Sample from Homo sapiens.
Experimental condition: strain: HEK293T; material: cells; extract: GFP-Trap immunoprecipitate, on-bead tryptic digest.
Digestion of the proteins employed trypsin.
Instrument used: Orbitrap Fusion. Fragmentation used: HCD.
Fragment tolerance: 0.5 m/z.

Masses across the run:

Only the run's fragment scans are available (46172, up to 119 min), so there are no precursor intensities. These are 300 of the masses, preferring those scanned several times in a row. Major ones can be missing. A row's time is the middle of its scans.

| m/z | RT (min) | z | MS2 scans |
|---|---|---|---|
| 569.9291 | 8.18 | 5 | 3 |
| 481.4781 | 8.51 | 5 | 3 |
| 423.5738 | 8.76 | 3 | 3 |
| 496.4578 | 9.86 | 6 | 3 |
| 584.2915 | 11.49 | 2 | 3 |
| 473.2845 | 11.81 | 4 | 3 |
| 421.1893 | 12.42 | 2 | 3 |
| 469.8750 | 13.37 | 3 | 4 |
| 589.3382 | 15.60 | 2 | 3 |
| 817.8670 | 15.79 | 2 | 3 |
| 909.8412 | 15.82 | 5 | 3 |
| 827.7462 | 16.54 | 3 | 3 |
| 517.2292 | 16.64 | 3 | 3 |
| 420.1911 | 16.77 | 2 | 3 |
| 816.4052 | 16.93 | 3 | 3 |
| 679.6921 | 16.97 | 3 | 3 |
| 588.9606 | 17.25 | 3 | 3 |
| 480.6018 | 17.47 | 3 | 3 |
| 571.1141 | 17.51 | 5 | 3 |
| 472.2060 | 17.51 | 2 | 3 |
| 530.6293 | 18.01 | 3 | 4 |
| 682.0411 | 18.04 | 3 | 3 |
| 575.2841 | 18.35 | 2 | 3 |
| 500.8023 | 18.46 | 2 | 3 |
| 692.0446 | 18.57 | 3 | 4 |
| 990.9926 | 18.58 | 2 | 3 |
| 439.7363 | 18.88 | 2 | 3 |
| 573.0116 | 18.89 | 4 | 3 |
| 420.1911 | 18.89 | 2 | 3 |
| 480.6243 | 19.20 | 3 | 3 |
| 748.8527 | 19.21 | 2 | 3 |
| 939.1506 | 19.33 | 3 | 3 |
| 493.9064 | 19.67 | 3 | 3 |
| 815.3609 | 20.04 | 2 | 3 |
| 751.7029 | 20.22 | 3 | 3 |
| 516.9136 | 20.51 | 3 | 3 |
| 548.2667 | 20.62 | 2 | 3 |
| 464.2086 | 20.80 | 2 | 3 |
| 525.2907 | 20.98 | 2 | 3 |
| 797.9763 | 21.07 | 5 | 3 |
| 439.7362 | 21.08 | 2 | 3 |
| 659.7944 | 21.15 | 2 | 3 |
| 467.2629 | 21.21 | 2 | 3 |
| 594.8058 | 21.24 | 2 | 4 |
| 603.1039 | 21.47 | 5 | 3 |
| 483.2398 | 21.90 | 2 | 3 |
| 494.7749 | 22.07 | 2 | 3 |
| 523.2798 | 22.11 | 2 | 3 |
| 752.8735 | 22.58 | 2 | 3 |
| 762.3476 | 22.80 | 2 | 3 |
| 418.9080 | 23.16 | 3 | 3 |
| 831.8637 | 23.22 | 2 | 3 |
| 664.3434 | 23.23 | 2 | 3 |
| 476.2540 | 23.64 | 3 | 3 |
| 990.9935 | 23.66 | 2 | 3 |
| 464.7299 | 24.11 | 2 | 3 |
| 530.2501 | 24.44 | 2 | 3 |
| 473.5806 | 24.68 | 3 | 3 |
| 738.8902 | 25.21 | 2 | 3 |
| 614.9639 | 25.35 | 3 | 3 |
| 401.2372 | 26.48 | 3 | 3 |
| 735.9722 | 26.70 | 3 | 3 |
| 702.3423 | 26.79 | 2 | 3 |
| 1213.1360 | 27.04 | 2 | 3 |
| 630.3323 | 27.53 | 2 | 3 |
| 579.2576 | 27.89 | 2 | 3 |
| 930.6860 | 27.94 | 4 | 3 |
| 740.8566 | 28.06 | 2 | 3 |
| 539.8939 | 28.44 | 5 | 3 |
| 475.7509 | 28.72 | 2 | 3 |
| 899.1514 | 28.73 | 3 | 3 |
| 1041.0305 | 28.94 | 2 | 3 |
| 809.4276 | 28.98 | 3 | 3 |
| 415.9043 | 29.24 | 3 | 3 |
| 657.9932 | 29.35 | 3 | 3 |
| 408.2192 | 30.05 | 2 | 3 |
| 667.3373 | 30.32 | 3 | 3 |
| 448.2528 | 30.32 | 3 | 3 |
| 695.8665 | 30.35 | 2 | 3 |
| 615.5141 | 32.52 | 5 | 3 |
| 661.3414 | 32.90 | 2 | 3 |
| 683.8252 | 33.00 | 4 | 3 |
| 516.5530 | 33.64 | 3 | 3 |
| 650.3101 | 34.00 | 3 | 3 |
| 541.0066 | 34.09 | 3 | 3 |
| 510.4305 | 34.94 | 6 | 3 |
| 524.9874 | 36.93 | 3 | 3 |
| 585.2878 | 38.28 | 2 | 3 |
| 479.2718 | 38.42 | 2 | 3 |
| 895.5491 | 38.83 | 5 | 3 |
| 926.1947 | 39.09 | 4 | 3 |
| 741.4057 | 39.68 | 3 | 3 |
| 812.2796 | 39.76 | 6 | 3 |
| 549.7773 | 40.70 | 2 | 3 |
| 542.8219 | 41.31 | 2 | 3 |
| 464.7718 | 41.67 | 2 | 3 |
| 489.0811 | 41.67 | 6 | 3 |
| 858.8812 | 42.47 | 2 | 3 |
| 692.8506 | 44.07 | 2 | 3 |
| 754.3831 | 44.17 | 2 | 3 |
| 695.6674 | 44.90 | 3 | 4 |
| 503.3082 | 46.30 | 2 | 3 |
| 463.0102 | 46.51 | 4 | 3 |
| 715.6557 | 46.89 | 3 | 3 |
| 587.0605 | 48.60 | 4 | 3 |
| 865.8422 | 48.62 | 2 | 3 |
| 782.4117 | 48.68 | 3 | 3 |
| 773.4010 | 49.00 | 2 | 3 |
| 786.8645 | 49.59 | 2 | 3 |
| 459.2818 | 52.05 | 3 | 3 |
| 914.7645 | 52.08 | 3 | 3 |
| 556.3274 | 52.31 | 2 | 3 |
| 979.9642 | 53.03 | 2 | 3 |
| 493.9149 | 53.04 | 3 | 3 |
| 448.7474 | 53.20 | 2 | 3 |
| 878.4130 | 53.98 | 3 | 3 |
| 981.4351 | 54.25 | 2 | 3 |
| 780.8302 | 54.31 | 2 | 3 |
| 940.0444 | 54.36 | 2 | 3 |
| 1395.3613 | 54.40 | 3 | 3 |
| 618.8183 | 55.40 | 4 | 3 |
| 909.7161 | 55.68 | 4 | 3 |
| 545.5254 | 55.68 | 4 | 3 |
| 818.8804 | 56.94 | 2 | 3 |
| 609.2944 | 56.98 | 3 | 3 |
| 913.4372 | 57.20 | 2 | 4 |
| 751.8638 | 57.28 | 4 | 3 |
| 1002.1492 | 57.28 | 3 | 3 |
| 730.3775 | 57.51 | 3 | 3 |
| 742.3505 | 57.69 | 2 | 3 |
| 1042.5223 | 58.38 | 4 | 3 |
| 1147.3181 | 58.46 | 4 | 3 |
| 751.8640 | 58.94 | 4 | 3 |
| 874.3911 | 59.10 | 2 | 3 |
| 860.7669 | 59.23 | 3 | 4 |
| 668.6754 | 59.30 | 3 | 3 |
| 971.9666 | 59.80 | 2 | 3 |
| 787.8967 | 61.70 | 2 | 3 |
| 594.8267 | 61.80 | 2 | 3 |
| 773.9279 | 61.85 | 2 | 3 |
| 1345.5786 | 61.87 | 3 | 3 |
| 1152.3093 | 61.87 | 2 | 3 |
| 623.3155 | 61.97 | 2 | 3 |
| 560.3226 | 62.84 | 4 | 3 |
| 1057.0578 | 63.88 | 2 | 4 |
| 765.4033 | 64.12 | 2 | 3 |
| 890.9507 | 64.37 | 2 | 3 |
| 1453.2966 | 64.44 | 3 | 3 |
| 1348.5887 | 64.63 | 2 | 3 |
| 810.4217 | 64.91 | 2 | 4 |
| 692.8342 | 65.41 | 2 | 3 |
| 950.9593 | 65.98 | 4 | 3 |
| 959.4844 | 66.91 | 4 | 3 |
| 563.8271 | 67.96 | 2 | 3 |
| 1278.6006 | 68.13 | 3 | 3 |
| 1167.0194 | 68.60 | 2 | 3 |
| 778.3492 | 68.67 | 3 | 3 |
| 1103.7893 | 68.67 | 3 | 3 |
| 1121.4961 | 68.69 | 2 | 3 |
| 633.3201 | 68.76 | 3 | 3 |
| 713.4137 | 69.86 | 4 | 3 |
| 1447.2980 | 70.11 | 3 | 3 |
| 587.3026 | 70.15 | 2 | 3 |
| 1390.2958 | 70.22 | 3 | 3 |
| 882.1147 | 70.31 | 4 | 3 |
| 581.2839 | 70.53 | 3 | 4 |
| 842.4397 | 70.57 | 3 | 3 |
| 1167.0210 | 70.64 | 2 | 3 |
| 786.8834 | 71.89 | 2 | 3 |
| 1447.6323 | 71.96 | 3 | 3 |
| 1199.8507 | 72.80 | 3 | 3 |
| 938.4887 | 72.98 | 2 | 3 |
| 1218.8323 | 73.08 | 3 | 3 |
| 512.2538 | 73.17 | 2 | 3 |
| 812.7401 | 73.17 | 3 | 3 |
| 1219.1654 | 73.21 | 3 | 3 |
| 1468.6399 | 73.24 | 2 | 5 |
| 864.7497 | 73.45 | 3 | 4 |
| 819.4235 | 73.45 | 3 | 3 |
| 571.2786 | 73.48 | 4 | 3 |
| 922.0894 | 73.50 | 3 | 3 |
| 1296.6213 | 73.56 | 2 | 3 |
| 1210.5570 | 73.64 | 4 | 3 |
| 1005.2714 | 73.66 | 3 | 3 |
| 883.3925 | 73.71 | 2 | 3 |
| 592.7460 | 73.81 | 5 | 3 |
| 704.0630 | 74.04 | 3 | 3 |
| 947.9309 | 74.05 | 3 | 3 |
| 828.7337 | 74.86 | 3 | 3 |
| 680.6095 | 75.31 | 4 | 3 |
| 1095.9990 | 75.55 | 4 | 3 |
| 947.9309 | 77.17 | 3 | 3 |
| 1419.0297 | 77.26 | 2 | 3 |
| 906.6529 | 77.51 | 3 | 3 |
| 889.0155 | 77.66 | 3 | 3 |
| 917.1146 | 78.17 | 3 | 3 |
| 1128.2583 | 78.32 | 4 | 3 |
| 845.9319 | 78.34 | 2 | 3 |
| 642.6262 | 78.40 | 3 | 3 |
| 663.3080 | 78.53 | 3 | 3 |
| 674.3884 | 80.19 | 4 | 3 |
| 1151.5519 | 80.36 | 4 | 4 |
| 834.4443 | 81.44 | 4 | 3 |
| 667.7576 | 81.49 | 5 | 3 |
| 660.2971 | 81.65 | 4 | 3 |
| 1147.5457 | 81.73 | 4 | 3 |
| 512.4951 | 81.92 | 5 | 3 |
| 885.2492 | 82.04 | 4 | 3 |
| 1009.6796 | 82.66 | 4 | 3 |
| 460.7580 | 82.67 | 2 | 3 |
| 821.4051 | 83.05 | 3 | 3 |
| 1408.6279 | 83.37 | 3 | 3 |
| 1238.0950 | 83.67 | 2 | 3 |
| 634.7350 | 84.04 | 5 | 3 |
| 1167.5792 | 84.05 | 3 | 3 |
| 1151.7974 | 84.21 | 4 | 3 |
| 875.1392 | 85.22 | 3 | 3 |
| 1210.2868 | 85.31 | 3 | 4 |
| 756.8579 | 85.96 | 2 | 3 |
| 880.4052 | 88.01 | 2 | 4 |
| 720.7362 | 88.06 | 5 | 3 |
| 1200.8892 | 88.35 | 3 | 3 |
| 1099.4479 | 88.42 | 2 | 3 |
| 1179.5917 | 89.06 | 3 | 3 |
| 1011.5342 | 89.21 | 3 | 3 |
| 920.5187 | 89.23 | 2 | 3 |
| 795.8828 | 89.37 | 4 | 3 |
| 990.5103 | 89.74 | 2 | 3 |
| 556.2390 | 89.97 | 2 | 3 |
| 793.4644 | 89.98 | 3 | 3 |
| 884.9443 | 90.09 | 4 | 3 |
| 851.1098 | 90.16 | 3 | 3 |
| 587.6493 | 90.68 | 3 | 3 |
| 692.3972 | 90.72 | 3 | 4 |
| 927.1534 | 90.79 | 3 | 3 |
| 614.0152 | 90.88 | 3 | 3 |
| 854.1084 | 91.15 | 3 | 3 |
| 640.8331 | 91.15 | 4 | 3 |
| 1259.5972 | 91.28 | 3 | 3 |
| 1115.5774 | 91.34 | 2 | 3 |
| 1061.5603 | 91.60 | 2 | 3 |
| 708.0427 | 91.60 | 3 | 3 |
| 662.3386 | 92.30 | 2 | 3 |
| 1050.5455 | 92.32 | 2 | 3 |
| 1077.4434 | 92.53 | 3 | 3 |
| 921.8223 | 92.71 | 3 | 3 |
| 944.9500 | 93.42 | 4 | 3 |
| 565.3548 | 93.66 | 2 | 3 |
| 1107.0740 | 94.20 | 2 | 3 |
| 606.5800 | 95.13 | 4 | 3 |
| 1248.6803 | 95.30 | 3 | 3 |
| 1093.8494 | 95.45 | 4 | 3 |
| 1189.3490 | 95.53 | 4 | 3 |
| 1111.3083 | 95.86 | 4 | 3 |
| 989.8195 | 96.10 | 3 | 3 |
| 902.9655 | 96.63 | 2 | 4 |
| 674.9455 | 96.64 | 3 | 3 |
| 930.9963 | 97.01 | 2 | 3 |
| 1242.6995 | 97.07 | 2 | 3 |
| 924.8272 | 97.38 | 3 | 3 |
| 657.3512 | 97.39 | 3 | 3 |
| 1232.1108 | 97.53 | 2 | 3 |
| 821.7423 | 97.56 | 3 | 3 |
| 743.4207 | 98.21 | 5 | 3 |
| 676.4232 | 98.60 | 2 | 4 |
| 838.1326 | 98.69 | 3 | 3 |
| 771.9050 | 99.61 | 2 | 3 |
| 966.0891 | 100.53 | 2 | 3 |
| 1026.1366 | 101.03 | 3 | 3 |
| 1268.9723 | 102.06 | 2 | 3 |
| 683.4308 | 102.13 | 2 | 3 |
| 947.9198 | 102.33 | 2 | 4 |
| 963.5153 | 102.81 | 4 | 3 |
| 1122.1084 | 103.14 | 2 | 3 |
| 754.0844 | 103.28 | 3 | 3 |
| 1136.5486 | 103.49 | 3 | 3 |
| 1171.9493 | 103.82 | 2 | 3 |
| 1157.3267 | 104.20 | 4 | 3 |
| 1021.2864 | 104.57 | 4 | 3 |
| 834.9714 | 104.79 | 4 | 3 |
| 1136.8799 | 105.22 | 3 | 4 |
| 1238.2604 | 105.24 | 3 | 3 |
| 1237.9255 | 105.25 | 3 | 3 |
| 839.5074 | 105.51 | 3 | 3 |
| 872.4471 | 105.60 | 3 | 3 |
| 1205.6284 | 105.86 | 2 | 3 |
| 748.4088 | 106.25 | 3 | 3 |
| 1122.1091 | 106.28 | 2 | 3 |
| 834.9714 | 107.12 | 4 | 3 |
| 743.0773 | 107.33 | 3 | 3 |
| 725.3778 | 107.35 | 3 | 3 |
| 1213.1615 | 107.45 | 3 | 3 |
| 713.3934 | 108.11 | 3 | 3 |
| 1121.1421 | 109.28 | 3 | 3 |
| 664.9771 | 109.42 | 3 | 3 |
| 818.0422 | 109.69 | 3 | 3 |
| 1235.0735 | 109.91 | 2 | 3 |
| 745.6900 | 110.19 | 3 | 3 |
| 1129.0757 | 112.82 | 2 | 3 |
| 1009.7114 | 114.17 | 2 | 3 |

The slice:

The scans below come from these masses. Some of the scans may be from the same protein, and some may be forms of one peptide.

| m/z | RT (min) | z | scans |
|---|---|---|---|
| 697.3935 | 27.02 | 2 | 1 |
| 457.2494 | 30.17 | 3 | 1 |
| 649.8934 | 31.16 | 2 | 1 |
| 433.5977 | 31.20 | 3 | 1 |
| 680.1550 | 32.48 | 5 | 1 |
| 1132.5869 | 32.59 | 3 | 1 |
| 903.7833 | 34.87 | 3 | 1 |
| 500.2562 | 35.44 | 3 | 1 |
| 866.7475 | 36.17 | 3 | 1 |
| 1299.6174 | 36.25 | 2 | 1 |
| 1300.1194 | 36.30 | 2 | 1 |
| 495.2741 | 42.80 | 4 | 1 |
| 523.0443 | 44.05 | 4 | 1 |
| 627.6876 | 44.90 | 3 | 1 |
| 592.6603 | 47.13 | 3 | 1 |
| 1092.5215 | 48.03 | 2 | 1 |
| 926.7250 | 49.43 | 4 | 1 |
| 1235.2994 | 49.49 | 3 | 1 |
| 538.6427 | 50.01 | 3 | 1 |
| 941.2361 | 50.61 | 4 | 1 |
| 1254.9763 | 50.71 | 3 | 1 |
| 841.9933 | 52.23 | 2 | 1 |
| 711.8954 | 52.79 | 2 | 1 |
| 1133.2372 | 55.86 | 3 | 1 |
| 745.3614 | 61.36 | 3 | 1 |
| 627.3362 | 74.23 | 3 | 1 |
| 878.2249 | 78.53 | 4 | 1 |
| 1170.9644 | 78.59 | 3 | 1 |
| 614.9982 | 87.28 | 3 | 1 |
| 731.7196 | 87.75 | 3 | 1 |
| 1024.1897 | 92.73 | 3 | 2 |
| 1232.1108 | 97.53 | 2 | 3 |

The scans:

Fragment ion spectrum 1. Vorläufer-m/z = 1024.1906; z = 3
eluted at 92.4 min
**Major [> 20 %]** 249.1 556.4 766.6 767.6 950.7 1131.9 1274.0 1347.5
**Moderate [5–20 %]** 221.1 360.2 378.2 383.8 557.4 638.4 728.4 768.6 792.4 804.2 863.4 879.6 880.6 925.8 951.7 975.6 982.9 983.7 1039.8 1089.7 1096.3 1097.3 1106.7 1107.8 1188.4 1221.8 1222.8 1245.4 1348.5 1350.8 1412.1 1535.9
Explained peaks: 556.4 = y5, 766.6 = y7 +PL, 383.8 = y7^2, 879.6 = y8 +I, 950.7 = y9 +A, 1106.7 = y11 +GV, 1221.8 = y12 +D, 1350.8 = y13 +E, 1535.9 = y15 +GQ, 804.2 = y16^2 +A, 1039.8 = y20^2, 1096.3 = y21^2 +L, 1131.9 = y22^2 +A, 1188.4 = y23^2 +L, 1245.4 = y24^2 +N, 1274.0 = y25^2 +G, 1347.5 = y26^2 +F, 1412.1 = y27^2 +E, 249.1 = b2 +M[Oxidation]T, 378.2 = b3 +E, 360.2 = b3-H2O, 863.4 = b8-NH3, 221.1 = a2, 925.8 = y18^2 or b17^2, 982.9 = b18^2 or y19^2, 557.4 = y5 13C, 767.6 = y7 13C, 951.7 = y9 13C, 1107.8 = y11 13C, 1222.8 = y12 13C
Call: M[Oxidation]TEFGNLALIDQDAGQEDGVAIPLPGVRK, almost certain, 99%

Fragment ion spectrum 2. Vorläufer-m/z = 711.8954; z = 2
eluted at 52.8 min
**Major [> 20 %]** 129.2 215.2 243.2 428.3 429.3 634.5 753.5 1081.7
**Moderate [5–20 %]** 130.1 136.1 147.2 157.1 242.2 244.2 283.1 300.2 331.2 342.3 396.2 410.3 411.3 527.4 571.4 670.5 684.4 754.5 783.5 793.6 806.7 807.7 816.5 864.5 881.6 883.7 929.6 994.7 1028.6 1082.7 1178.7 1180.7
Explained peaks: 147.2 = y1 +K, 331.2 = y3 +PS, 428.3 = y4 +P, 527.4 = y5 +V, 753.5 = y7 +PE, 881.6 = y8 +Q, 994.7 = y9 +L, 1081.7 = y10 +S, 1180.7 = y11 +V, 243.2 = b2 +IE, 342.3 = b3 +V, 429.3 = b4 +S, 670.5 = b6 +LQ, 129.2 = y1-H2O, 410.3 = y4-H2O, 864.5 = y8-NH3, 215.2 = a2, 411.3 = b4-H2O or y4-NH3, 754.5 = y7 13C, 1082.7 = y10 13C
Call: IEVSLQPEVPPSK, almost certain, 99%

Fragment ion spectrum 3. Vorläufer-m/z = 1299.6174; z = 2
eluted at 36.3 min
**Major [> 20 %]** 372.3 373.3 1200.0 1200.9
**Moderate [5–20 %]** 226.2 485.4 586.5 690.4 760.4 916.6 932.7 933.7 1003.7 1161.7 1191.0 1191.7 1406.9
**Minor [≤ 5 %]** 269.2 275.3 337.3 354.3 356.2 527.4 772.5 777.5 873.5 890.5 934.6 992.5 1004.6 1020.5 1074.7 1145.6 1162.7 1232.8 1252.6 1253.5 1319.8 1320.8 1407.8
Explained peaks: 275.3 = y2 +QK, 372.3 = y3 +P, 485.4 = y4 +I, 586.5 = y5 +T, 772.5 = y7 +SV, 916.6 = y9 +GS, 1003.7 = y10 +S, 1074.7 = y11 +A, 1161.7 = y12 +S, 1232.8 = y13 +A, 1319.8 = y14 +S, 1406.9 = y15 +S, 1200.0 = y26^2, 890.5 = b9, 354.3 = y3-H2O, 1191.0 = y26-H2O^2, 337.3 = b4-H2O, 873.5 = b9-NH3, 373.3 = y3 13C, 1004.6 = y10 13C, 1162.7 = y12 13C, 1320.8 = y14 13C, 1407.8 = y15 13C
Call: LSPGNSGNYSSGASSASASGSSVTIPQK, almost certain, 99%

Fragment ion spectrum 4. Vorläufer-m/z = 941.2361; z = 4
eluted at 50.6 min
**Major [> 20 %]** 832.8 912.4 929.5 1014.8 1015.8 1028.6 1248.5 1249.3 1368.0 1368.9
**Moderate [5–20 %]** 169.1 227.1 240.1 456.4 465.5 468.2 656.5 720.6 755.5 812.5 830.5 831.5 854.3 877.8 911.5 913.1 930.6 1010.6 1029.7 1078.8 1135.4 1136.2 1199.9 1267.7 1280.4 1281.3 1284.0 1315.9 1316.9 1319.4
Explained peaks: 656.5 = y12^2, 720.6 = y13^2 +Q, 1078.8 = y20^2, 1135.4 = y21^2 +L, 1199.9 = y22^2 +E, 1248.5 = y23^2 +P, 832.8 = y23^3, 1284.0 = y24^2 +A, 1319.4 = y25^2 +A, 1368.0 = y26^2 +P, 830.5 = b8, 929.5 = b9 +V, 465.5 = b9^2, 1028.6 = b10 +V, 1267.7 = b13 +PAA, 812.5 = b8-H2O, 911.5 = b9-H2O, 456.4 = b9-H2O^2, 912.4 = y26^3 or b9-NH3, 1014.8 = y19^2 or y9, 831.5 = b8 13C, 930.6 = b9 13C, 1029.7 = b10 13C
Call: SSVKTPETVVPAAPELQPSTSTDQPVTPEPTSRATR, highly likely, 90%

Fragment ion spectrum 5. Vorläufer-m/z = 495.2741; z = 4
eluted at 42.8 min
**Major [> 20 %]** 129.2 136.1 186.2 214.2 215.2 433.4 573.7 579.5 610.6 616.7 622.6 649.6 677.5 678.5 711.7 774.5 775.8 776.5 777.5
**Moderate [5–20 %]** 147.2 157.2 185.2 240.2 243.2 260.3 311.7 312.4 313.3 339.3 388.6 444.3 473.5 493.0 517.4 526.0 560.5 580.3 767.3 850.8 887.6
Explained peaks: none made
Call: unassigned

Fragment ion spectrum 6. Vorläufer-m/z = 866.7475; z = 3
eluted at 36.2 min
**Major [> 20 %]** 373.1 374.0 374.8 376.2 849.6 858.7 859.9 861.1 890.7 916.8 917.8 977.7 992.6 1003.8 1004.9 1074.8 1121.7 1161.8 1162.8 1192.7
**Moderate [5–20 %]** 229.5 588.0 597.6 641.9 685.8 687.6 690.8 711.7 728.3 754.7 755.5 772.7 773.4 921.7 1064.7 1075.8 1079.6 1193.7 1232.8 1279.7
Same neutral mass as scan 3, in a different charge state and at about the same time. Shared peaks include that scan's b9, y7, y9, y10, y11, y12 and y13.
Explained peaks: 685.8 = y6, 772.7 = y7 +S, 859.9 = y8 +S, 916.8 = y9 +G, 1003.8 = y10 +S, 1074.8 = y11 +A, 1161.8 = y12 +S, 1232.8 = y13 +A, 890.7 = b9, 977.7 = b10 +S, 1064.7 = b11 +S, 1121.7 = b12 +G, 1192.7 = b13 +A, 1279.7 = b14 +S, 861.1 = y8 13C, 917.8 = y9 13C, 1004.9 = y10 13C, 1075.8 = y11 13C, 1193.7 = b13 13C
Call: LSPGNSGNYSSGASSASASGSSVTIPQK, almost certain, 99%

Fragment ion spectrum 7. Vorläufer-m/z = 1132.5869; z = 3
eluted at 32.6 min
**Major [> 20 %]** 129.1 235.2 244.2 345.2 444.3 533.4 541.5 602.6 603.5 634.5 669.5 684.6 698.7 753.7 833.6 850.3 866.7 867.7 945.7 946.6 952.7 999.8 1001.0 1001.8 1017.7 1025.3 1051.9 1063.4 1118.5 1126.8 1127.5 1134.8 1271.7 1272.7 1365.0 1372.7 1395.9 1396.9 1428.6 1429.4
Explained peaks: 244.2 = y2 +PK, 345.2 = y3 +T, 444.3 = y4 +V, 541.5 = y5 +P, 669.5 = y6 +Q, 1271.7 = y12, 753.7 = y14^2 +PH, 866.7 = y16^2 +PE, 1001.0 = y19^2 +PTA, 1395.9 = b13, 698.7 = b13^2, 1063.4 = b20^2, 1428.6 = b27^2, 1051.9 = b30^3 +PVT, 129.1 = y1-H2O, 952.7 = y18^2 or b27^3, 1126.8 = prec-H2O^3, 1272.7 = y12 13C, 1396.9 = b13 13C
Call: TNRSSVKTPEPVVPTAPEPHPTTSTDQPVTPK, highly likely, 90%

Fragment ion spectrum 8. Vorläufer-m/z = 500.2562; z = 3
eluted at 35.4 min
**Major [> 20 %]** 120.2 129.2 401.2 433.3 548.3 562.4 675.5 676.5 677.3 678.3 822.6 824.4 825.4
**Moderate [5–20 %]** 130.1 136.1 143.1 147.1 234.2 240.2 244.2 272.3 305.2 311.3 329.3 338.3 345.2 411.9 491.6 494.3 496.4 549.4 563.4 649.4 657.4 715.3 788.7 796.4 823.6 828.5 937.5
Explained peaks: 147.1 = y1 +K, 234.2 = y2 +S, 305.2 = y3 +A, 433.3 = y4 +K, 562.4 = y5 +E, 675.5 = y6 +L, 338.3 = y6^2, 822.6 = y7 +F, 411.9 = y7^2, 272.3 = b2 +RD, 401.2 = b3 +E, 548.3 = b4 +F, 677.3 = b5 +E, 824.4 = b6 +F, 937.5 = b7 +L, 657.4 = y6-H2O, 329.3 = y6-H2O^2, 244.2 = a2, 129.2 = a1 or y1-H2O, 494.3 = prec-H2O^3, 120.2 = Imm-F, 549.4 = b4 13C, 563.4 = y5 13C, 678.3 = b5 13C, 823.6 = y7 13C, 825.4 = b6 13C
Call: RDEFEFLEKASK, almost certain, 99%

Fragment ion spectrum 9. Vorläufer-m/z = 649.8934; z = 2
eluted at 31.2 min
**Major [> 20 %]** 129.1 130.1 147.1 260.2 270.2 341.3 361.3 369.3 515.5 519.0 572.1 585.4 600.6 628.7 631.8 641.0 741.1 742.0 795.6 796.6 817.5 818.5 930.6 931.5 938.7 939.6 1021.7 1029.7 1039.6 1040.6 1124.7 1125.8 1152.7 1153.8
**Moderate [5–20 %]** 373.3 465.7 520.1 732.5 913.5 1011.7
Explained peaks: 147.1 = y1 +K, 260.2 = y2 +I, 361.3 = y3 +T, 817.5 = y8, 930.6 = y9 +I, 1029.7 = y10 +V, 515.5 = y10^2, 572.1 = y11^2 +L, 600.6 = y12^2 +G, 270.2 = b3 +VGL, 369.3 = b4 +V, 938.7 = b10, 1039.6 = b11 +T, 1152.7 = b12 +I, 913.5 = y9-NH3, 1021.7 = b11-H2O, 341.3 = a4, 129.1 = a2 or y1-H2O, 1011.7 = y10-H2O or a11, 641.0 = prec-H2O^2, 818.5 = y8 13C, 931.5 = y9 13C, 939.6 = b10 13C, 1040.6 = b11 13C, 1153.8 = b12 13C
Call: VGLVIGRGGETIK, almost certain, 99%

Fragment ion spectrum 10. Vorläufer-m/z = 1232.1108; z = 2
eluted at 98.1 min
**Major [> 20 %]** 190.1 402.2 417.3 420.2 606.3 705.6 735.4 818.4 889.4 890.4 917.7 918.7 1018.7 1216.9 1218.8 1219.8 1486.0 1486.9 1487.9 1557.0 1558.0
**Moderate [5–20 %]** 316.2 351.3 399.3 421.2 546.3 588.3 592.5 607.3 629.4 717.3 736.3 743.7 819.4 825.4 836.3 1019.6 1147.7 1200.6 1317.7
Explained peaks: 351.3 = y3 +FGK, 592.5 = y5 +KL, 705.6 = y6 +I, 917.7 = y8 +PD, 1018.7 = y9 +T, 1147.7 = y10 +E, 1218.8 = y11 +A, 1317.7 = y12 +V, 1486.0 = y14 +PA, 743.7 = y14^2, 1557.0 = y15 +A, 190.1 = b1 +[Acetyl]-M[Oxidation], 420.2 = b3 +TE, 606.3 = b4 +W, 735.4 = b5 +E, 836.3 = b6 +T, 402.2 = b3-H2O, 588.3 = b4-H2O, 717.3 = b5-H2O, 818.4 = b6-H2O, 889.4 = b7-H2O, 421.2 = b3 13C, 607.3 = b4 13C, 736.3 = b5 13C, 819.4 = b6-H2O 13C, 890.4 = b7-H2O 13C, 918.7 = y8 13C, 1019.6 = y9 13C, 1219.8 = y11 13C, 1486.9 = y14 13C, 1558.0 = y15 13C
Call: [Acetyl]-M[Oxidation]TEWETAAPAVAETPDIKLFGK, almost certain, 99%

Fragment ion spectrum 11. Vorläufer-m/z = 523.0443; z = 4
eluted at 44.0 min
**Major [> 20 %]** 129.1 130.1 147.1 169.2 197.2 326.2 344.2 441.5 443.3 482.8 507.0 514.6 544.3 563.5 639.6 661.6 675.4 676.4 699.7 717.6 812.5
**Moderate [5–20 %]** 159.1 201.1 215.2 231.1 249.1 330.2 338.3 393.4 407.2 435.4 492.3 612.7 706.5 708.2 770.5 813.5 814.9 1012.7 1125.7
Explained peaks: 147.1 = y1 +K, 675.4 = y6, 812.5 = y7 +H, 407.2 = y7^2, 1012.7 = y9 +TV, 507.0 = y9^2, 1125.7 = y10 +L, 563.5 = y10^2, 661.6 = y12^2 +PV, 441.5 = y12^3, 215.2 = b2 +LT, 344.2 = b3 +E, 443.3 = b4 +V, 482.8 = b9^2, 639.6 = b12^2 +LTV, 708.2 = b13^2 +H, 129.1 = y1-H2O, 814.9 = y15-H2O^2, 197.2 = b2-H2O, 326.2 = b3-H2O, 338.3 = y6^2 or y9^3, 676.4 = y6 13C, 813.5 = y7 13C
Call: LTEVPVEPVLTVHPESKSK, almost certain, 99%

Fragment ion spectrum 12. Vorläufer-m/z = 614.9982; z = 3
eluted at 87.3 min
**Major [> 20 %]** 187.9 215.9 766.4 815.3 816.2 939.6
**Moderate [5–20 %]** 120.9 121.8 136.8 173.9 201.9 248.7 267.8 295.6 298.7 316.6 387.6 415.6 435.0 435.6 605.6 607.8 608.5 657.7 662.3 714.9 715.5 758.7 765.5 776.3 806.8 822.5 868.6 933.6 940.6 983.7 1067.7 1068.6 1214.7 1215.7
Explained peaks: 939.6 = y8, 1067.7 = y9 +Q, 1214.7 = y10 +F, 607.8 = y10^2, 657.7 = y11^2 +V, 714.9 = y12^2 +D, 765.5 = y13^2 +T, 815.3 = y14^2 +V, 776.3 = b7, 940.6 = y8 13C, 1068.6 = y9 13C, 1215.7 = y10 13C
Call: TIVTDVFQGSMRIFTK, highly likely, 90%

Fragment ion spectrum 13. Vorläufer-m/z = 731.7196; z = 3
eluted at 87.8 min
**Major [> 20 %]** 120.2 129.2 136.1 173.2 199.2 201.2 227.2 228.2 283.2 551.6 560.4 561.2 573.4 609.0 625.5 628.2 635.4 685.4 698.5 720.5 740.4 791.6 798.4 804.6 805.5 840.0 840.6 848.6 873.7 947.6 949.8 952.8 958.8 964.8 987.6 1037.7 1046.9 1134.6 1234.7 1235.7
Explained peaks: none made
Call: no confident match

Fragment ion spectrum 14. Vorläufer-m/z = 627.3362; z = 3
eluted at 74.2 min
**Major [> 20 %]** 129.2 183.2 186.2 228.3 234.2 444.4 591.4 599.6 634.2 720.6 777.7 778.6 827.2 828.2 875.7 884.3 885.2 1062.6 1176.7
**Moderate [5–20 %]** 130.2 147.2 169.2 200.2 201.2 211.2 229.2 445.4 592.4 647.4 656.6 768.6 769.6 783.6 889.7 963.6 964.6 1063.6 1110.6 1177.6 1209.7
Explained peaks: 147.2 = y1 +K, 234.2 = y2 +S, 444.4 = y4 +PL, 591.4 = y5 +F, 599.6 = y10^2, 720.6 = y12^2 +EI, 777.7 = y13^2 +N, 827.2 = y14^2 +V, 884.3 = y15^2 +N, 228.3 = b2 +IN, 129.2 = y1-H2O, 768.6 = y13-H2O^2, 211.2 = b2-NH3, 200.2 = a2, 445.4 = y4 13C, 592.4 = y5 13C
Call: INVNEITRFSDFPLSK, almost certain, 99%

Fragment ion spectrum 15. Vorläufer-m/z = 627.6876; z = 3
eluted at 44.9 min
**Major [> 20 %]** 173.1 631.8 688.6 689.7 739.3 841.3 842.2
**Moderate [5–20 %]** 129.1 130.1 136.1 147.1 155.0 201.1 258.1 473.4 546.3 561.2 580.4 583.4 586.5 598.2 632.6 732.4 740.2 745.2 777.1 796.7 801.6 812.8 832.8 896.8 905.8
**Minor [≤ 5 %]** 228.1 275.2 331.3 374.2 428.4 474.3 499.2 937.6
Explained peaks: 147.1 = y1 +K, 631.8 = y11^2, 689.7 = y12^2 +D, 739.3 = y13^2 +V, 812.8 = y14^2 +F, 841.3 = y15^2 +G, 561.2 = y15^3, 905.8 = y16^2 +E, 201.1 = b2 +AE, 258.1 = b3 +G, 129.1 = y1-H2O, 896.8 = y16-H2O^2, 173.1 = a2, 598.2 = b11^2 or y16-H2O^3, 832.8 = b15^2 or y15-NH3^2
Call: AEGFVDALHRVRQIAAK, almost certain, 99%

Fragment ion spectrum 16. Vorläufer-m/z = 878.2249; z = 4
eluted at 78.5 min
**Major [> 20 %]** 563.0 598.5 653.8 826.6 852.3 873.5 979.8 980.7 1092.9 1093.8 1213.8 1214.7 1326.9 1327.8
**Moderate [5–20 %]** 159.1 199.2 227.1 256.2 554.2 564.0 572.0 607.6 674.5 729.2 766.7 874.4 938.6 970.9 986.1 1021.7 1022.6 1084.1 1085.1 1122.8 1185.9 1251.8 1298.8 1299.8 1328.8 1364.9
Explained peaks: 674.5 = y6, 1021.7 = y9 +PIH, 1122.8 = y10 +T, 1251.8 = y11 +E, 1364.9 = y12 +L, 979.8 = y18^2, 653.8 = y18^3, 1092.9 = y20^2 +PE, 729.2 = y20^3, 766.7 = y21^3 +I, 572.0 = b11^2, 1213.8 = b12 +A, 607.6 = b12^2, 1326.9 = b13 +I, 1298.8 = a13, 852.3 = y15^2 or b17-H2O^2, 1185.9 = b23-H2O^2 or a12, 159.1 = Imm-W, 1022.6 = y9 13C, 1214.7 = b12 13C, 1327.8 = b13 13C
Call: WGAVRAAESLTAIPEPASPQLLETPIHASQIQK, highly likely, 90%

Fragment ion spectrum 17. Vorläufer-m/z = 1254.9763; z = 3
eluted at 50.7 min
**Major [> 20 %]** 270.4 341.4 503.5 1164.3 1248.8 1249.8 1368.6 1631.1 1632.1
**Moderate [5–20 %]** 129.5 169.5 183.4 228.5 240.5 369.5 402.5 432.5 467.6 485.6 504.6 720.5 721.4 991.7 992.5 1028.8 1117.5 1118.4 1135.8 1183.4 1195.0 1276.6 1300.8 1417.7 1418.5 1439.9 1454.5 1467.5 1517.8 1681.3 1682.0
Explained peaks: 503.5 = y4, 1439.9 = y13, 720.5 = y13^2, 1135.8 = y21^2, 1248.8 = y23^2 +PE, 1368.6 = y26^2 +PAA, 1417.7 = y27^2 +V, 1467.5 = y28^2 +V, 1517.8 = y29^2 +T, 1681.3 = y32^2 +TPE, 1164.3 = y33^3 +K, 402.5 = b4, 1028.8 = b10, 485.6 = b5-H2O or y4-H2O, 1631.1 = y31^2 or b32^2, 504.6 = y4 13C
Call: SSVKTPETVVPAAPELQ[Deamidated]PSTSTDQPVTPEPTSRATR, about even, 45%; or SSVKTPETVVPAAPELQPSTSTDQ[Deamidated]PVTPEPTSRATR, less likely, 20%
The peaks do not settle the modification site.

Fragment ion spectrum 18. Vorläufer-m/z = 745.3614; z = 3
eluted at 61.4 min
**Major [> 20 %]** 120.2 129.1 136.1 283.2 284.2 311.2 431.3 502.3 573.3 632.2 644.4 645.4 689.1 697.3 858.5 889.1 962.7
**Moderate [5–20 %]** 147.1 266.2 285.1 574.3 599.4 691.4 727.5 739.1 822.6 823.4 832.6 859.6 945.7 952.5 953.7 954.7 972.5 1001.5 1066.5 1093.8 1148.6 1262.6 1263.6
Explained peaks: 147.1 = y1 +K, 284.2 = y2 +H, 431.3 = y3 +F, 502.3 = y4 +A, 573.3 = y5 +A, 644.4 = y6 +A, 858.5 = y8 +LT, 972.5 = y9 +N, 889.1 = y16^2, 962.7 = y17^2 +F, 311.2 = b2 +YF, 1001.5 = b8, 1148.6 = b9 +F, 1262.6 = b10 +N, 632.2 = b10^2, 689.1 = b11^2 +N, 129.1 = y1-H2O, 266.2 = y2-H2O, 727.5 = y7-H2O, 953.7 = y17-H2O^2, 822.6 = b14-H2O^2, 283.2 = a2, 120.2 = Imm-F, 136.1 = Imm-Y, 574.3 = y5 13C, 645.4 = y6 13C
Call: YFFNKEGDFNNLTAAAFHK, almost certain, 99%

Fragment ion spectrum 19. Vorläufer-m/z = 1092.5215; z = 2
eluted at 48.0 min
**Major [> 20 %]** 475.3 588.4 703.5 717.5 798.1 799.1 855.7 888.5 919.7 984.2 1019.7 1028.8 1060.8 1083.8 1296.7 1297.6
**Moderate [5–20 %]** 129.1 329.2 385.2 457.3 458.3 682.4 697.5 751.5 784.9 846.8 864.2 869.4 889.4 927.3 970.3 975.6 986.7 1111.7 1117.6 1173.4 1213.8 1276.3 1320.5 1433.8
Explained peaks: 588.4 = y5, 751.5 = y6 +Y, 888.5 = y7 +H, 798.1 = y13^2, 986.7 = y16^2 +FDD, 1296.7 = b11, 1433.8 = b12 +H, 717.5 = b12^2, 799.1 = b13^2 +Y, 919.7 = b15^2 +LQ, 984.2 = b16^2 +E, 1019.7 = b17^2 +A, 129.1 = y1-H2O, 329.2 = y3-H2O, 457.3 = b4-H2O or y4-H2O, 458.3 = y4-NH3 or b4-NH3, 475.3 = y4 or b4, 855.7 = y14^2 or b14^2, 1083.8 = prec-H2O^2, 889.4 = y7 13C, 1297.6 = b11 13C
Call: LVFDDRNYSADHYLQEAK, almost certain, 99%

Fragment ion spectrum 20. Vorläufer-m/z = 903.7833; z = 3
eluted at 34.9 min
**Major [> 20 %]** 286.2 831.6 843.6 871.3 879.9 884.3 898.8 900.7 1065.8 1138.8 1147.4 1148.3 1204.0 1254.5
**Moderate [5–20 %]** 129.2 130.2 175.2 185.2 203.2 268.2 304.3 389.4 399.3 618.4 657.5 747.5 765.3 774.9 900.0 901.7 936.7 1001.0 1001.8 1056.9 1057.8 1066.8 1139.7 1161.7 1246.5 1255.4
Explained peaks: 389.4 = y3 +NQK, 618.4 = y5 +TQ, 747.5 = y6 +E, 936.7 = y15^2, 1001.0 = y16^2 +E, 1065.8 = y17^2 +E, 1147.4 = y18^2 +Y, 765.3 = y18^3, 1204.0 = y19^2 +I, 1254.5 = y20^2 +T, 203.2 = b2 +TT, 304.3 = b3 +T, 129.2 = y1-H2O, 185.2 = b2-H2O, 286.2 = b3-H2O, 399.3 = b4-H2O, 175.2 = a2
Call: TTTIYEEDKRNLQQELETQNQK, highly likely, 90%

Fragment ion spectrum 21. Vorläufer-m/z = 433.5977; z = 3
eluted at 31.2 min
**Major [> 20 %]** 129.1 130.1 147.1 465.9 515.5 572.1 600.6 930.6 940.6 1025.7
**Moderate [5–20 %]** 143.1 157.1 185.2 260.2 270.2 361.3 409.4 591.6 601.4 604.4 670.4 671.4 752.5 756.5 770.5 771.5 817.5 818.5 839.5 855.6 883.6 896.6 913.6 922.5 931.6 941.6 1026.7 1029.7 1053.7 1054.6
The same neutral mass as scan 9, in a different charge state and at about the same time. Recurring here: that scan's y2, y3, y8, y9, y10, y10^2, y11^2 and y12^2.
Explained peaks: 147.1 = y1 +K, 260.2 = y2 +I, 361.3 = y3 +T, 604.4 = y6 +GGE, 817.5 = y8 +GR, 409.4 = y8^2, 930.6 = y9 +I, 465.9 = y9^2, 1029.7 = y10 +V, 515.5 = y10^2, 572.1 = y11^2 +L, 600.6 = y12^2 +G, 157.1 = b2 +VG, 270.2 = b3 +L, 185.2 = b4^2 +V, 752.5 = b8, 130.1 = y1-NH3, 591.6 = y12-H2O^2, 129.1 = a2 or y1-H2O, 818.5 = y8 13C, 931.6 = y9 13C
Call: VGLVIGRGGETIK, almost certain, 99%

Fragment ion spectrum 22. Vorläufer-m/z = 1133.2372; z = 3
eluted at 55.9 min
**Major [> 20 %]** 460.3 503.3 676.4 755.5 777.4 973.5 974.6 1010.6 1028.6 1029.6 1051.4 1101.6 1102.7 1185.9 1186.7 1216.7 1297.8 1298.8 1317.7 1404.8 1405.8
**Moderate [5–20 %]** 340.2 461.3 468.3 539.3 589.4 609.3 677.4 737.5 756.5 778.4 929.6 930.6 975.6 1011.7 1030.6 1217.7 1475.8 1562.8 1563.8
Explained peaks: 460.3 = y4, 589.4 = y5 +E, 676.4 = y6 +S, 777.4 = y7 +T, 973.5 = y9 +PV, 1101.6 = y10 +Q, 1216.7 = y11 +D, 1317.7 = y12 +T, 1404.8 = y13 +S, 1475.8 = y14 +A, 1562.8 = y15 +S, 1051.4 = y20^2, 1185.9 = y23^2 +PTA, 503.3 = b5, 929.6 = b9, 1028.6 = b10 +V, 1297.8 = b13 +PTA, 1010.6 = b10-H2O, 461.3 = y4 13C, 778.4 = y7 13C, 974.6 = y9 13C, 1011.7 = b10-H2O 13C, 1029.6 = b10 13C, 1102.7 = y10 13C, 1217.7 = y11 13C, 1298.8 = b13 13C, 1405.8 = y13 13C, 1563.8 = y15 13C
Call: SSVKTPETVVPTAPELQASASTDQPVTSEPTSR, highly likely, 90%

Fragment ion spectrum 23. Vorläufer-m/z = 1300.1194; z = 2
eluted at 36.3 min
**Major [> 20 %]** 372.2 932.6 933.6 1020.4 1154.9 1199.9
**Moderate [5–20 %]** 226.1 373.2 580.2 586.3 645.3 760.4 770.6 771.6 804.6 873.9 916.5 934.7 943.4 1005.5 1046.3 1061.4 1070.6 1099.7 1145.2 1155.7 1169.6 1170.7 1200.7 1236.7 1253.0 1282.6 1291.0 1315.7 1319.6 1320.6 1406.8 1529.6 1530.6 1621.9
Explained peaks: 372.2 = y3 +PQK, 586.3 = y5 +TI, 916.5 = y9, 1319.6 = y14, 1406.8 = y15 +S, 1621.9 = y18 +SGA, 1199.9 = y26^2, 1046.3 = b11-H2O, 373.2 = y3 13C
Call: LSPGNSGNYSSGASSASASGSSVTIPQK isolated at M+1, highly likely, 90%

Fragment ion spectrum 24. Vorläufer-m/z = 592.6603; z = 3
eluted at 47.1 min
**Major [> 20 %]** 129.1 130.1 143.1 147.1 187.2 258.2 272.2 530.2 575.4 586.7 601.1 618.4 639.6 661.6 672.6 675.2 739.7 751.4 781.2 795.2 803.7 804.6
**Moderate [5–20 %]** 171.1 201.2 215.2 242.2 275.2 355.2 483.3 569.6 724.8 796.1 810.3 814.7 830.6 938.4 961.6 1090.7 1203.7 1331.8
Explained peaks: 147.1 = y1 +K, 275.2 = y2 +Q, 618.4 = y5 +TEI, 830.6 = y7 +LV, 575.4 = y9^2 +YR, 639.6 = y10^2 +Q, 675.2 = y11^2 +A, 739.7 = y12^2 +E, 803.7 = y13^2 +Q, 171.1 = b2 +GL, 530.2 = b9^2, 751.4 = b13^2, 129.1 = y1-H2O, 258.2 = y2-NH3, 1331.8 = y11-NH3, 143.1 = a2, 586.7 = prec-H2O^3
Call: GLQEAQYRLVTEIQK, almost certain, 99%

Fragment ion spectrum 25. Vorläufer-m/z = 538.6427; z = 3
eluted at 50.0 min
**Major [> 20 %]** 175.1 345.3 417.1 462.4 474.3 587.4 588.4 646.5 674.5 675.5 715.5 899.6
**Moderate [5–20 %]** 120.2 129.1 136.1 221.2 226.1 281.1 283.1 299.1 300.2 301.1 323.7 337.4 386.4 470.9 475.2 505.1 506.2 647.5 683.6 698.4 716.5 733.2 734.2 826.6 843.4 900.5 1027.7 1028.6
Explained peaks: 175.1 = y1 +R, 345.3 = y3 +VA, 474.3 = y4 +E, 587.4 = y5 +I, 715.5 = y6 +Q, 843.4 = y7 +Q, 470.9 = y8^2 +P, 683.6 = y12^2, 734.2 = y13^2 +T, 674.5 = b6, 386.4 = b7^2 +P, 899.6 = b8 +Q, 1027.7 = b9 +Q, 698.4 = y6-NH3, 221.2 = a2, 646.5 = a6, 475.2 = y4 13C, 588.4 = y5 13C, 675.5 = b6 13C, 716.5 = y6 13C, 900.5 = b8 13C
Call: FTIRGVPQQIEVAR, almost certain, 99%

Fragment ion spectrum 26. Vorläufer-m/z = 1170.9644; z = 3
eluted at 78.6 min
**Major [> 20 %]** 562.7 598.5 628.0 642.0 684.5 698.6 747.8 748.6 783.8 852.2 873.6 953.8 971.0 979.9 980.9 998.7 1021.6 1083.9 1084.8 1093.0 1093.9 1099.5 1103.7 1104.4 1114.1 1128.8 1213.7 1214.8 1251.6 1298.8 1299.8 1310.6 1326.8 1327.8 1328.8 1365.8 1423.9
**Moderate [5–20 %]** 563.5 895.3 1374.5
Explained peaks: 1021.6 = y9, 1251.6 = y11 +ET, 979.9 = y18^2, 1093.0 = y20^2 +PE, 1213.7 = b12, 1326.8 = b13 +I, 1423.9 = b14 +P, 684.5 = a7, 1298.8 = a13, 852.2 = y15^2 or b17-H2O^2, 1214.8 = b12 13C, 1327.8 = b13 13C
Call: WGAVRAAESLTAIPEPASPQLLETPIHASQIQK isolated at M+1, highly likely, 90%

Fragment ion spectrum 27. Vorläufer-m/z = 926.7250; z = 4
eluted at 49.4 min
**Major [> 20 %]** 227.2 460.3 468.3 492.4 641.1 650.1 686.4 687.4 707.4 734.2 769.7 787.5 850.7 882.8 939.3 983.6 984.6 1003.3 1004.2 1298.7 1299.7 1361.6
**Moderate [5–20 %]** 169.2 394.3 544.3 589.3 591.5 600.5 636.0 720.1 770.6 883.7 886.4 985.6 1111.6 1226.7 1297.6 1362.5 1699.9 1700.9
Explained peaks: 460.3 = y4, 589.3 = y5 +E, 686.4 = y6 +P, 787.5 = y7 +T, 394.3 = y7^2, 886.4 = y8 +V, 983.6 = y9 +P, 492.4 = y9^2, 1111.6 = y10 +Q, 1226.7 = y11 +D, 1699.9 = y16, 850.7 = y16^2, 544.3 = b5, 600.5 = b11^2, 1298.7 = b12 +V, 650.1 = b12^2, 734.2 = b14^2 +PA, 769.7 = b15^2 +A, 882.8 = b17^2 +PE, 939.3 = b18^2 +L, 1003.3 = b19^2 +Q, 1297.6 = b25^2, 1361.6 = b26^2 +Q, 591.5 = b11-H2O^2, 641.1 = b12-H2O^2, 687.4 = y6 13C, 984.6 = y9 13C, 1299.7 = b12 13C, 1700.9 = y16 13C
Call: NRSSVKTPETVVPAAPELQPSTSTDQPVTPEPTSR, almost certain, 99%

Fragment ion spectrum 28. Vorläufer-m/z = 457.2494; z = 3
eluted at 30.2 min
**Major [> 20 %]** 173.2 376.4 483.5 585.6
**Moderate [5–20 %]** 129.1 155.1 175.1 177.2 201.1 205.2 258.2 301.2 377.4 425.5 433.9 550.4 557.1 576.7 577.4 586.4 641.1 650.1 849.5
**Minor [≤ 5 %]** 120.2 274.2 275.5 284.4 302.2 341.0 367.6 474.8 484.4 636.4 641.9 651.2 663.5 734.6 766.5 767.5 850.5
Against scan 15, the neutral mass is about 511.31 Da lighter. Shared peaks include scan 15's b2 and b3. Moved by the same mass, divided by the ion's charge: scan 15's y11^2 to 376.4 (y6^2 here), y13^2 to 483.5 (y8^2 here), y14^2 to 557.1 (y9^2 here), y15^2 to 585.6 (y10^2 here), y16^2 to 650.1 (y11^2 here).
Explained peaks: 175.1 = y1 +R, 274.2 = y2 +V, 284.4 = y4^2 +HR, 376.4 = y6^2 +AL, 483.5 = y8^2 +VD, 557.1 = y9^2 +F, 585.6 = y10^2 +G, 650.1 = y11^2 +E, 201.1 = b2 +AE, 258.2 = b3 +G, 550.4 = y4-NH3, 663.5 = y5-NH3, 641.1 = y11-H2O^2, 301.2 = b6-H2O^2, 173.2 = a2, 433.9 = y7^2 or y11^3, 576.7 = y10-H2O^2 or y10-NH3^2, 120.2 = Imm-F
Call: AEGFVDALHRVR, almost certain, 99%

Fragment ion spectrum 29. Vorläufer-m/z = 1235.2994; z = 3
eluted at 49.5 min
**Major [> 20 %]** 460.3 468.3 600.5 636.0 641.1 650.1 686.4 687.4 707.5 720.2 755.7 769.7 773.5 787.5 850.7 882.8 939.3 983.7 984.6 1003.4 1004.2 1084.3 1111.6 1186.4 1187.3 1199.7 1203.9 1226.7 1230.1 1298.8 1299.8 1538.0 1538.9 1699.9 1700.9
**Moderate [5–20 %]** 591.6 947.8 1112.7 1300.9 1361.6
Same neutral mass as scan 27, in a different charge state and at about the same time. Recurring here: scan 27's y4, y6, y7, y9, y10, y11, y16 and y16^2.
Explained peaks: 460.3 = y4, 686.4 = y6 +PE, 787.5 = y7 +T, 983.7 = y9 +PV, 1111.6 = y10 +Q, 1226.7 = y11 +D, 1699.9 = y16, 850.7 = y16^2, 1084.3 = y20^2, 1203.9 = y23^2 +PAA, 773.5 = b7, 1199.7 = b11, 600.5 = b11^2, 1298.8 = b12 +V, 650.1 = b12^2, 1538.0 = b15 +PAA, 769.7 = b15^2, 882.8 = b17^2 +PE, 939.3 = b18^2 +L, 1003.4 = b19^2 +Q, 1361.6 = b26^2, 591.6 = b11-H2O^2, 641.1 = b12-H2O^2, 687.4 = y6 13C, 984.6 = y9 13C, 1112.7 = y10 13C, 1299.8 = b12 13C, 1538.9 = b15 13C, 1700.9 = y16 13C
Call: NRSSVKTPETVVPAAPELQPSTSTDQPVTPEPTSR, highly likely, 90%

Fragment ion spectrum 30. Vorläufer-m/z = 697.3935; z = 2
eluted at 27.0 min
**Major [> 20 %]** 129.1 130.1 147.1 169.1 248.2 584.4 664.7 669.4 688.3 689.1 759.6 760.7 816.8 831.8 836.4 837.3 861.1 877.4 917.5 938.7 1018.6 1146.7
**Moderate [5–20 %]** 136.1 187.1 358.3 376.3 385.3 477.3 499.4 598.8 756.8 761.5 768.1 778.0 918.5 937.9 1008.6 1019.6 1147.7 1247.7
Explained peaks: 147.1 = y1 +K, 248.2 = y2 +T, 376.3 = y3 +Q, 477.3 = y4 +T, 1008.6 = y9, 499.4 = b4, 759.6 = b6 +LF, 917.5 = b8 +SA, 1018.6 = b9 +T, 1146.7 = b10 +Q, 1247.7 = b11 +T, 129.1 = a1, 584.4 = a5, 358.3 = a3 or y3-H2O, 688.3 = prec-H2O^2, 918.5 = b8 13C, 1019.6 = b9 13C, 1147.7 = b10 13C
Call: RQTLLFSATQTK, almost certain, 99%

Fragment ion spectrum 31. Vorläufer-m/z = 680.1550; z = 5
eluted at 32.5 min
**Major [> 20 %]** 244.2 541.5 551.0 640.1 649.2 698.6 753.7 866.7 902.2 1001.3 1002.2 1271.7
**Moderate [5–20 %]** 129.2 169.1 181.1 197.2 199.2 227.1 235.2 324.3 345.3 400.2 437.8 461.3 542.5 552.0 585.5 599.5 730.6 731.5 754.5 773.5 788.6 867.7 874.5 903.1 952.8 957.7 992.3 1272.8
Explained peaks: 244.2 = y2 +PK, 345.3 = y3 +T, 541.5 = y5 +PV, 1271.7 = y12, 753.7 = y14^2 +PH, 866.7 = y16^2 +PE, 902.2 = y17^2 +A, 1001.3 = y19^2 +PT, 773.5 = b7, 874.5 = b8 +T, 437.8 = b8^2, 551.0 = b10^2 +PE, 599.5 = b11^2 +P, 649.2 = b12^2 +V, 698.6 = b13^2 +V, 129.2 = y1-H2O, 992.3 = y19-H2O^2, 199.2 = b2-NH3, 952.8 = y18^2 or b27^3, 1272.8 = y12 13C
Call: TNRSSVKTPEPVVPTAPEPHPTTSTDQPVTPK isolated at M+1, highly likely, 90%

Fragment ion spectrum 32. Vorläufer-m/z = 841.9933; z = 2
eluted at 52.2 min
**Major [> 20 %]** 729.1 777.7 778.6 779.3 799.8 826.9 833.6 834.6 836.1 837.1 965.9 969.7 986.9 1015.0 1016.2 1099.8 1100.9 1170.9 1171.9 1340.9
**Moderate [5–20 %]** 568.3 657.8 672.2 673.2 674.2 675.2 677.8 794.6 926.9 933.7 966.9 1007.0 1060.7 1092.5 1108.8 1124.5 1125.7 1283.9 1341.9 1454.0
Explained peaks: 986.9 = y10, 1099.8 = y11 +L, 1170.9 = y12 +A, 1283.9 = y13 +L, 1340.9 = y14 +G, 1454.0 = y15 +I, 969.7 = y10-NH3, 1108.8 = b11-NH3, 1100.9 = y11 13C, 1171.9 = y12 13C, 1341.9 = y14 13C
Call: QTIGLALQGKDVLGAAK, almost certain, 99%

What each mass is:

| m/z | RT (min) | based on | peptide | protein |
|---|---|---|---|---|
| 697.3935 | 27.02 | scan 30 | RQTLLFSATQTK | DDX10 |
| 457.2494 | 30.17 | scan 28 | AEGFVDALHRVR | FUBP3 |
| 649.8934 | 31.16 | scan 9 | VGLVIGRGGETIK | FUBP3 |
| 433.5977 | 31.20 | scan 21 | VGLVIGRGGETIK | FUBP3 |
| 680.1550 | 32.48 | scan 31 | TNRSSVKTPEPVVPTAPEPHPTTSTDQPVTPK isolated at M+1 | MDC1 |
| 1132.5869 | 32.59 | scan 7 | TNRSSVKTPEPVVPTAPEPHPTTSTDQPVTPK | MDC1 |
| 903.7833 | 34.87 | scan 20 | TTTIYEEDKRNLQQELETQNQK | KIF23 |
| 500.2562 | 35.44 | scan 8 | RDEFEFLEKASK | TRIM25 |
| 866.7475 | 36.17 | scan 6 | LSPGNSGNYSSGASSASASGSSVTIPQK | AFF4 |
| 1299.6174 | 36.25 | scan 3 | LSPGNSGNYSSGASSASASGSSVTIPQK | AFF4 |
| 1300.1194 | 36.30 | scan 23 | LSPGNSGNYSSGASSASASGSSVTIPQK isolated at M+1 | AFF4 |
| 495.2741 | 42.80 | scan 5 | no label | - |
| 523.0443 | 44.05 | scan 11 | LTEVPVEPVLTVHPESKSK | PNN |
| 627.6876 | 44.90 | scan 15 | AEGFVDALHRVRQIAAK | FUBP3 |
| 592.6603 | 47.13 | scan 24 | GLQEAQYRLVTEIQK | DDX10 |
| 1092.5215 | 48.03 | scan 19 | LVFDDRNYSADHYLQEAK | AFF4 |
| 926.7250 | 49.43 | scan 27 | NRSSVKTPETVVPAAPELQPSTSTDQPVTPEPTSR | MDC1 |
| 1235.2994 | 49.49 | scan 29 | NRSSVKTPETVVPAAPELQPSTSTDQPVTPEPTSR | MDC1 |
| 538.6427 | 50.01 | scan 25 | FTIRGVPQQIEVAR | FUBP3 |
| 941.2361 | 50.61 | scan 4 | SSVKTPETVVPAAPELQPSTSTDQPVTPEPTSRATR | MDC1 |
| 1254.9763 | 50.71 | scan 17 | SSVKTPETVVPAAPELQ[Deamidated]PSTSTDQPVTPEPTSRATR (only a guess) | MDC1, if the peptide is right |
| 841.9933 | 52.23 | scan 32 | QTIGLALQGKDVLGAAK | DDX10 |
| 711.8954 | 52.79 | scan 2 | IEVSLQPEVPPSK | NOL11 |
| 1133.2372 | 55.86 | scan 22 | SSVKTPETVVPTAPELQASASTDQPVTSEPTSR | MDC1 |
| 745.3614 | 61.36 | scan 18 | YFFNKEGDFNNLTAAAFHK | PWP2 |
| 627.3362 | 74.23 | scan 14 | INVNEITRFSDFPLSK | DDX10 |
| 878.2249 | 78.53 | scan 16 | WGAVRAAESLTAIPEPASPQLLETPIHASQIQK | MDC1 |
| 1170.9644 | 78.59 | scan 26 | WGAVRAAESLTAIPEPASPQLLETPIHASQIQK isolated at M+1 | MDC1 |
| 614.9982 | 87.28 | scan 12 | TIVTDVFQGSMRIFTK | USP39 |
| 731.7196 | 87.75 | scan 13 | no label | - |
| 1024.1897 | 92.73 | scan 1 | M[Oxidation]TEFGNLALIDQDAGQEDGVAIPLPGVRK | PWP2 |
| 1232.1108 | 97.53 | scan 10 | [Acetyl]-M[Oxidation]TEWETAAPAVAETPDIKLFGK | RPS5 |

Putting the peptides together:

- Scans 1 and 18: 2 peptides of Periodic tryptophan protein 2 homolog (PWP2, Q15269). These scans cover residues 280-298 and 663-691 of its 919 residues.
- Scans 3, 6, 19 and 23: 2 peptides of AF4/FMR2 family member 4 (AFF4, Q9UHB7). These scans cover residues 906-923 and 1061-1088 of its 1163 residues.
- Scans 4, 7, 16, 22, 26, 27, 29 and 31: 5 peptides of Mediator of DNA damage checkpoint protein 1 (MDC1, Q14676). These scans cover residues 1481-1513, 1520-1557, 1601-1632 and 1758-1790 of its 2089 residues. Scan 17 may belong here too.
- Scans 9, 15, 21, 25 and 28: 4 peptides of Far upstream element-binding protein 3 (FUBP3, Q96I24). These scans cover residues 16-32, 174-186 and 405-418 of its 572 residues.
- Scans 14, 24, 30 and 32: 4 peptides of Probable ATP-dependent RNA helicase DDX10 (DDX10, Q13206). These scans cover residues 63-78, 83-114 and 247-258 of its 875 residues.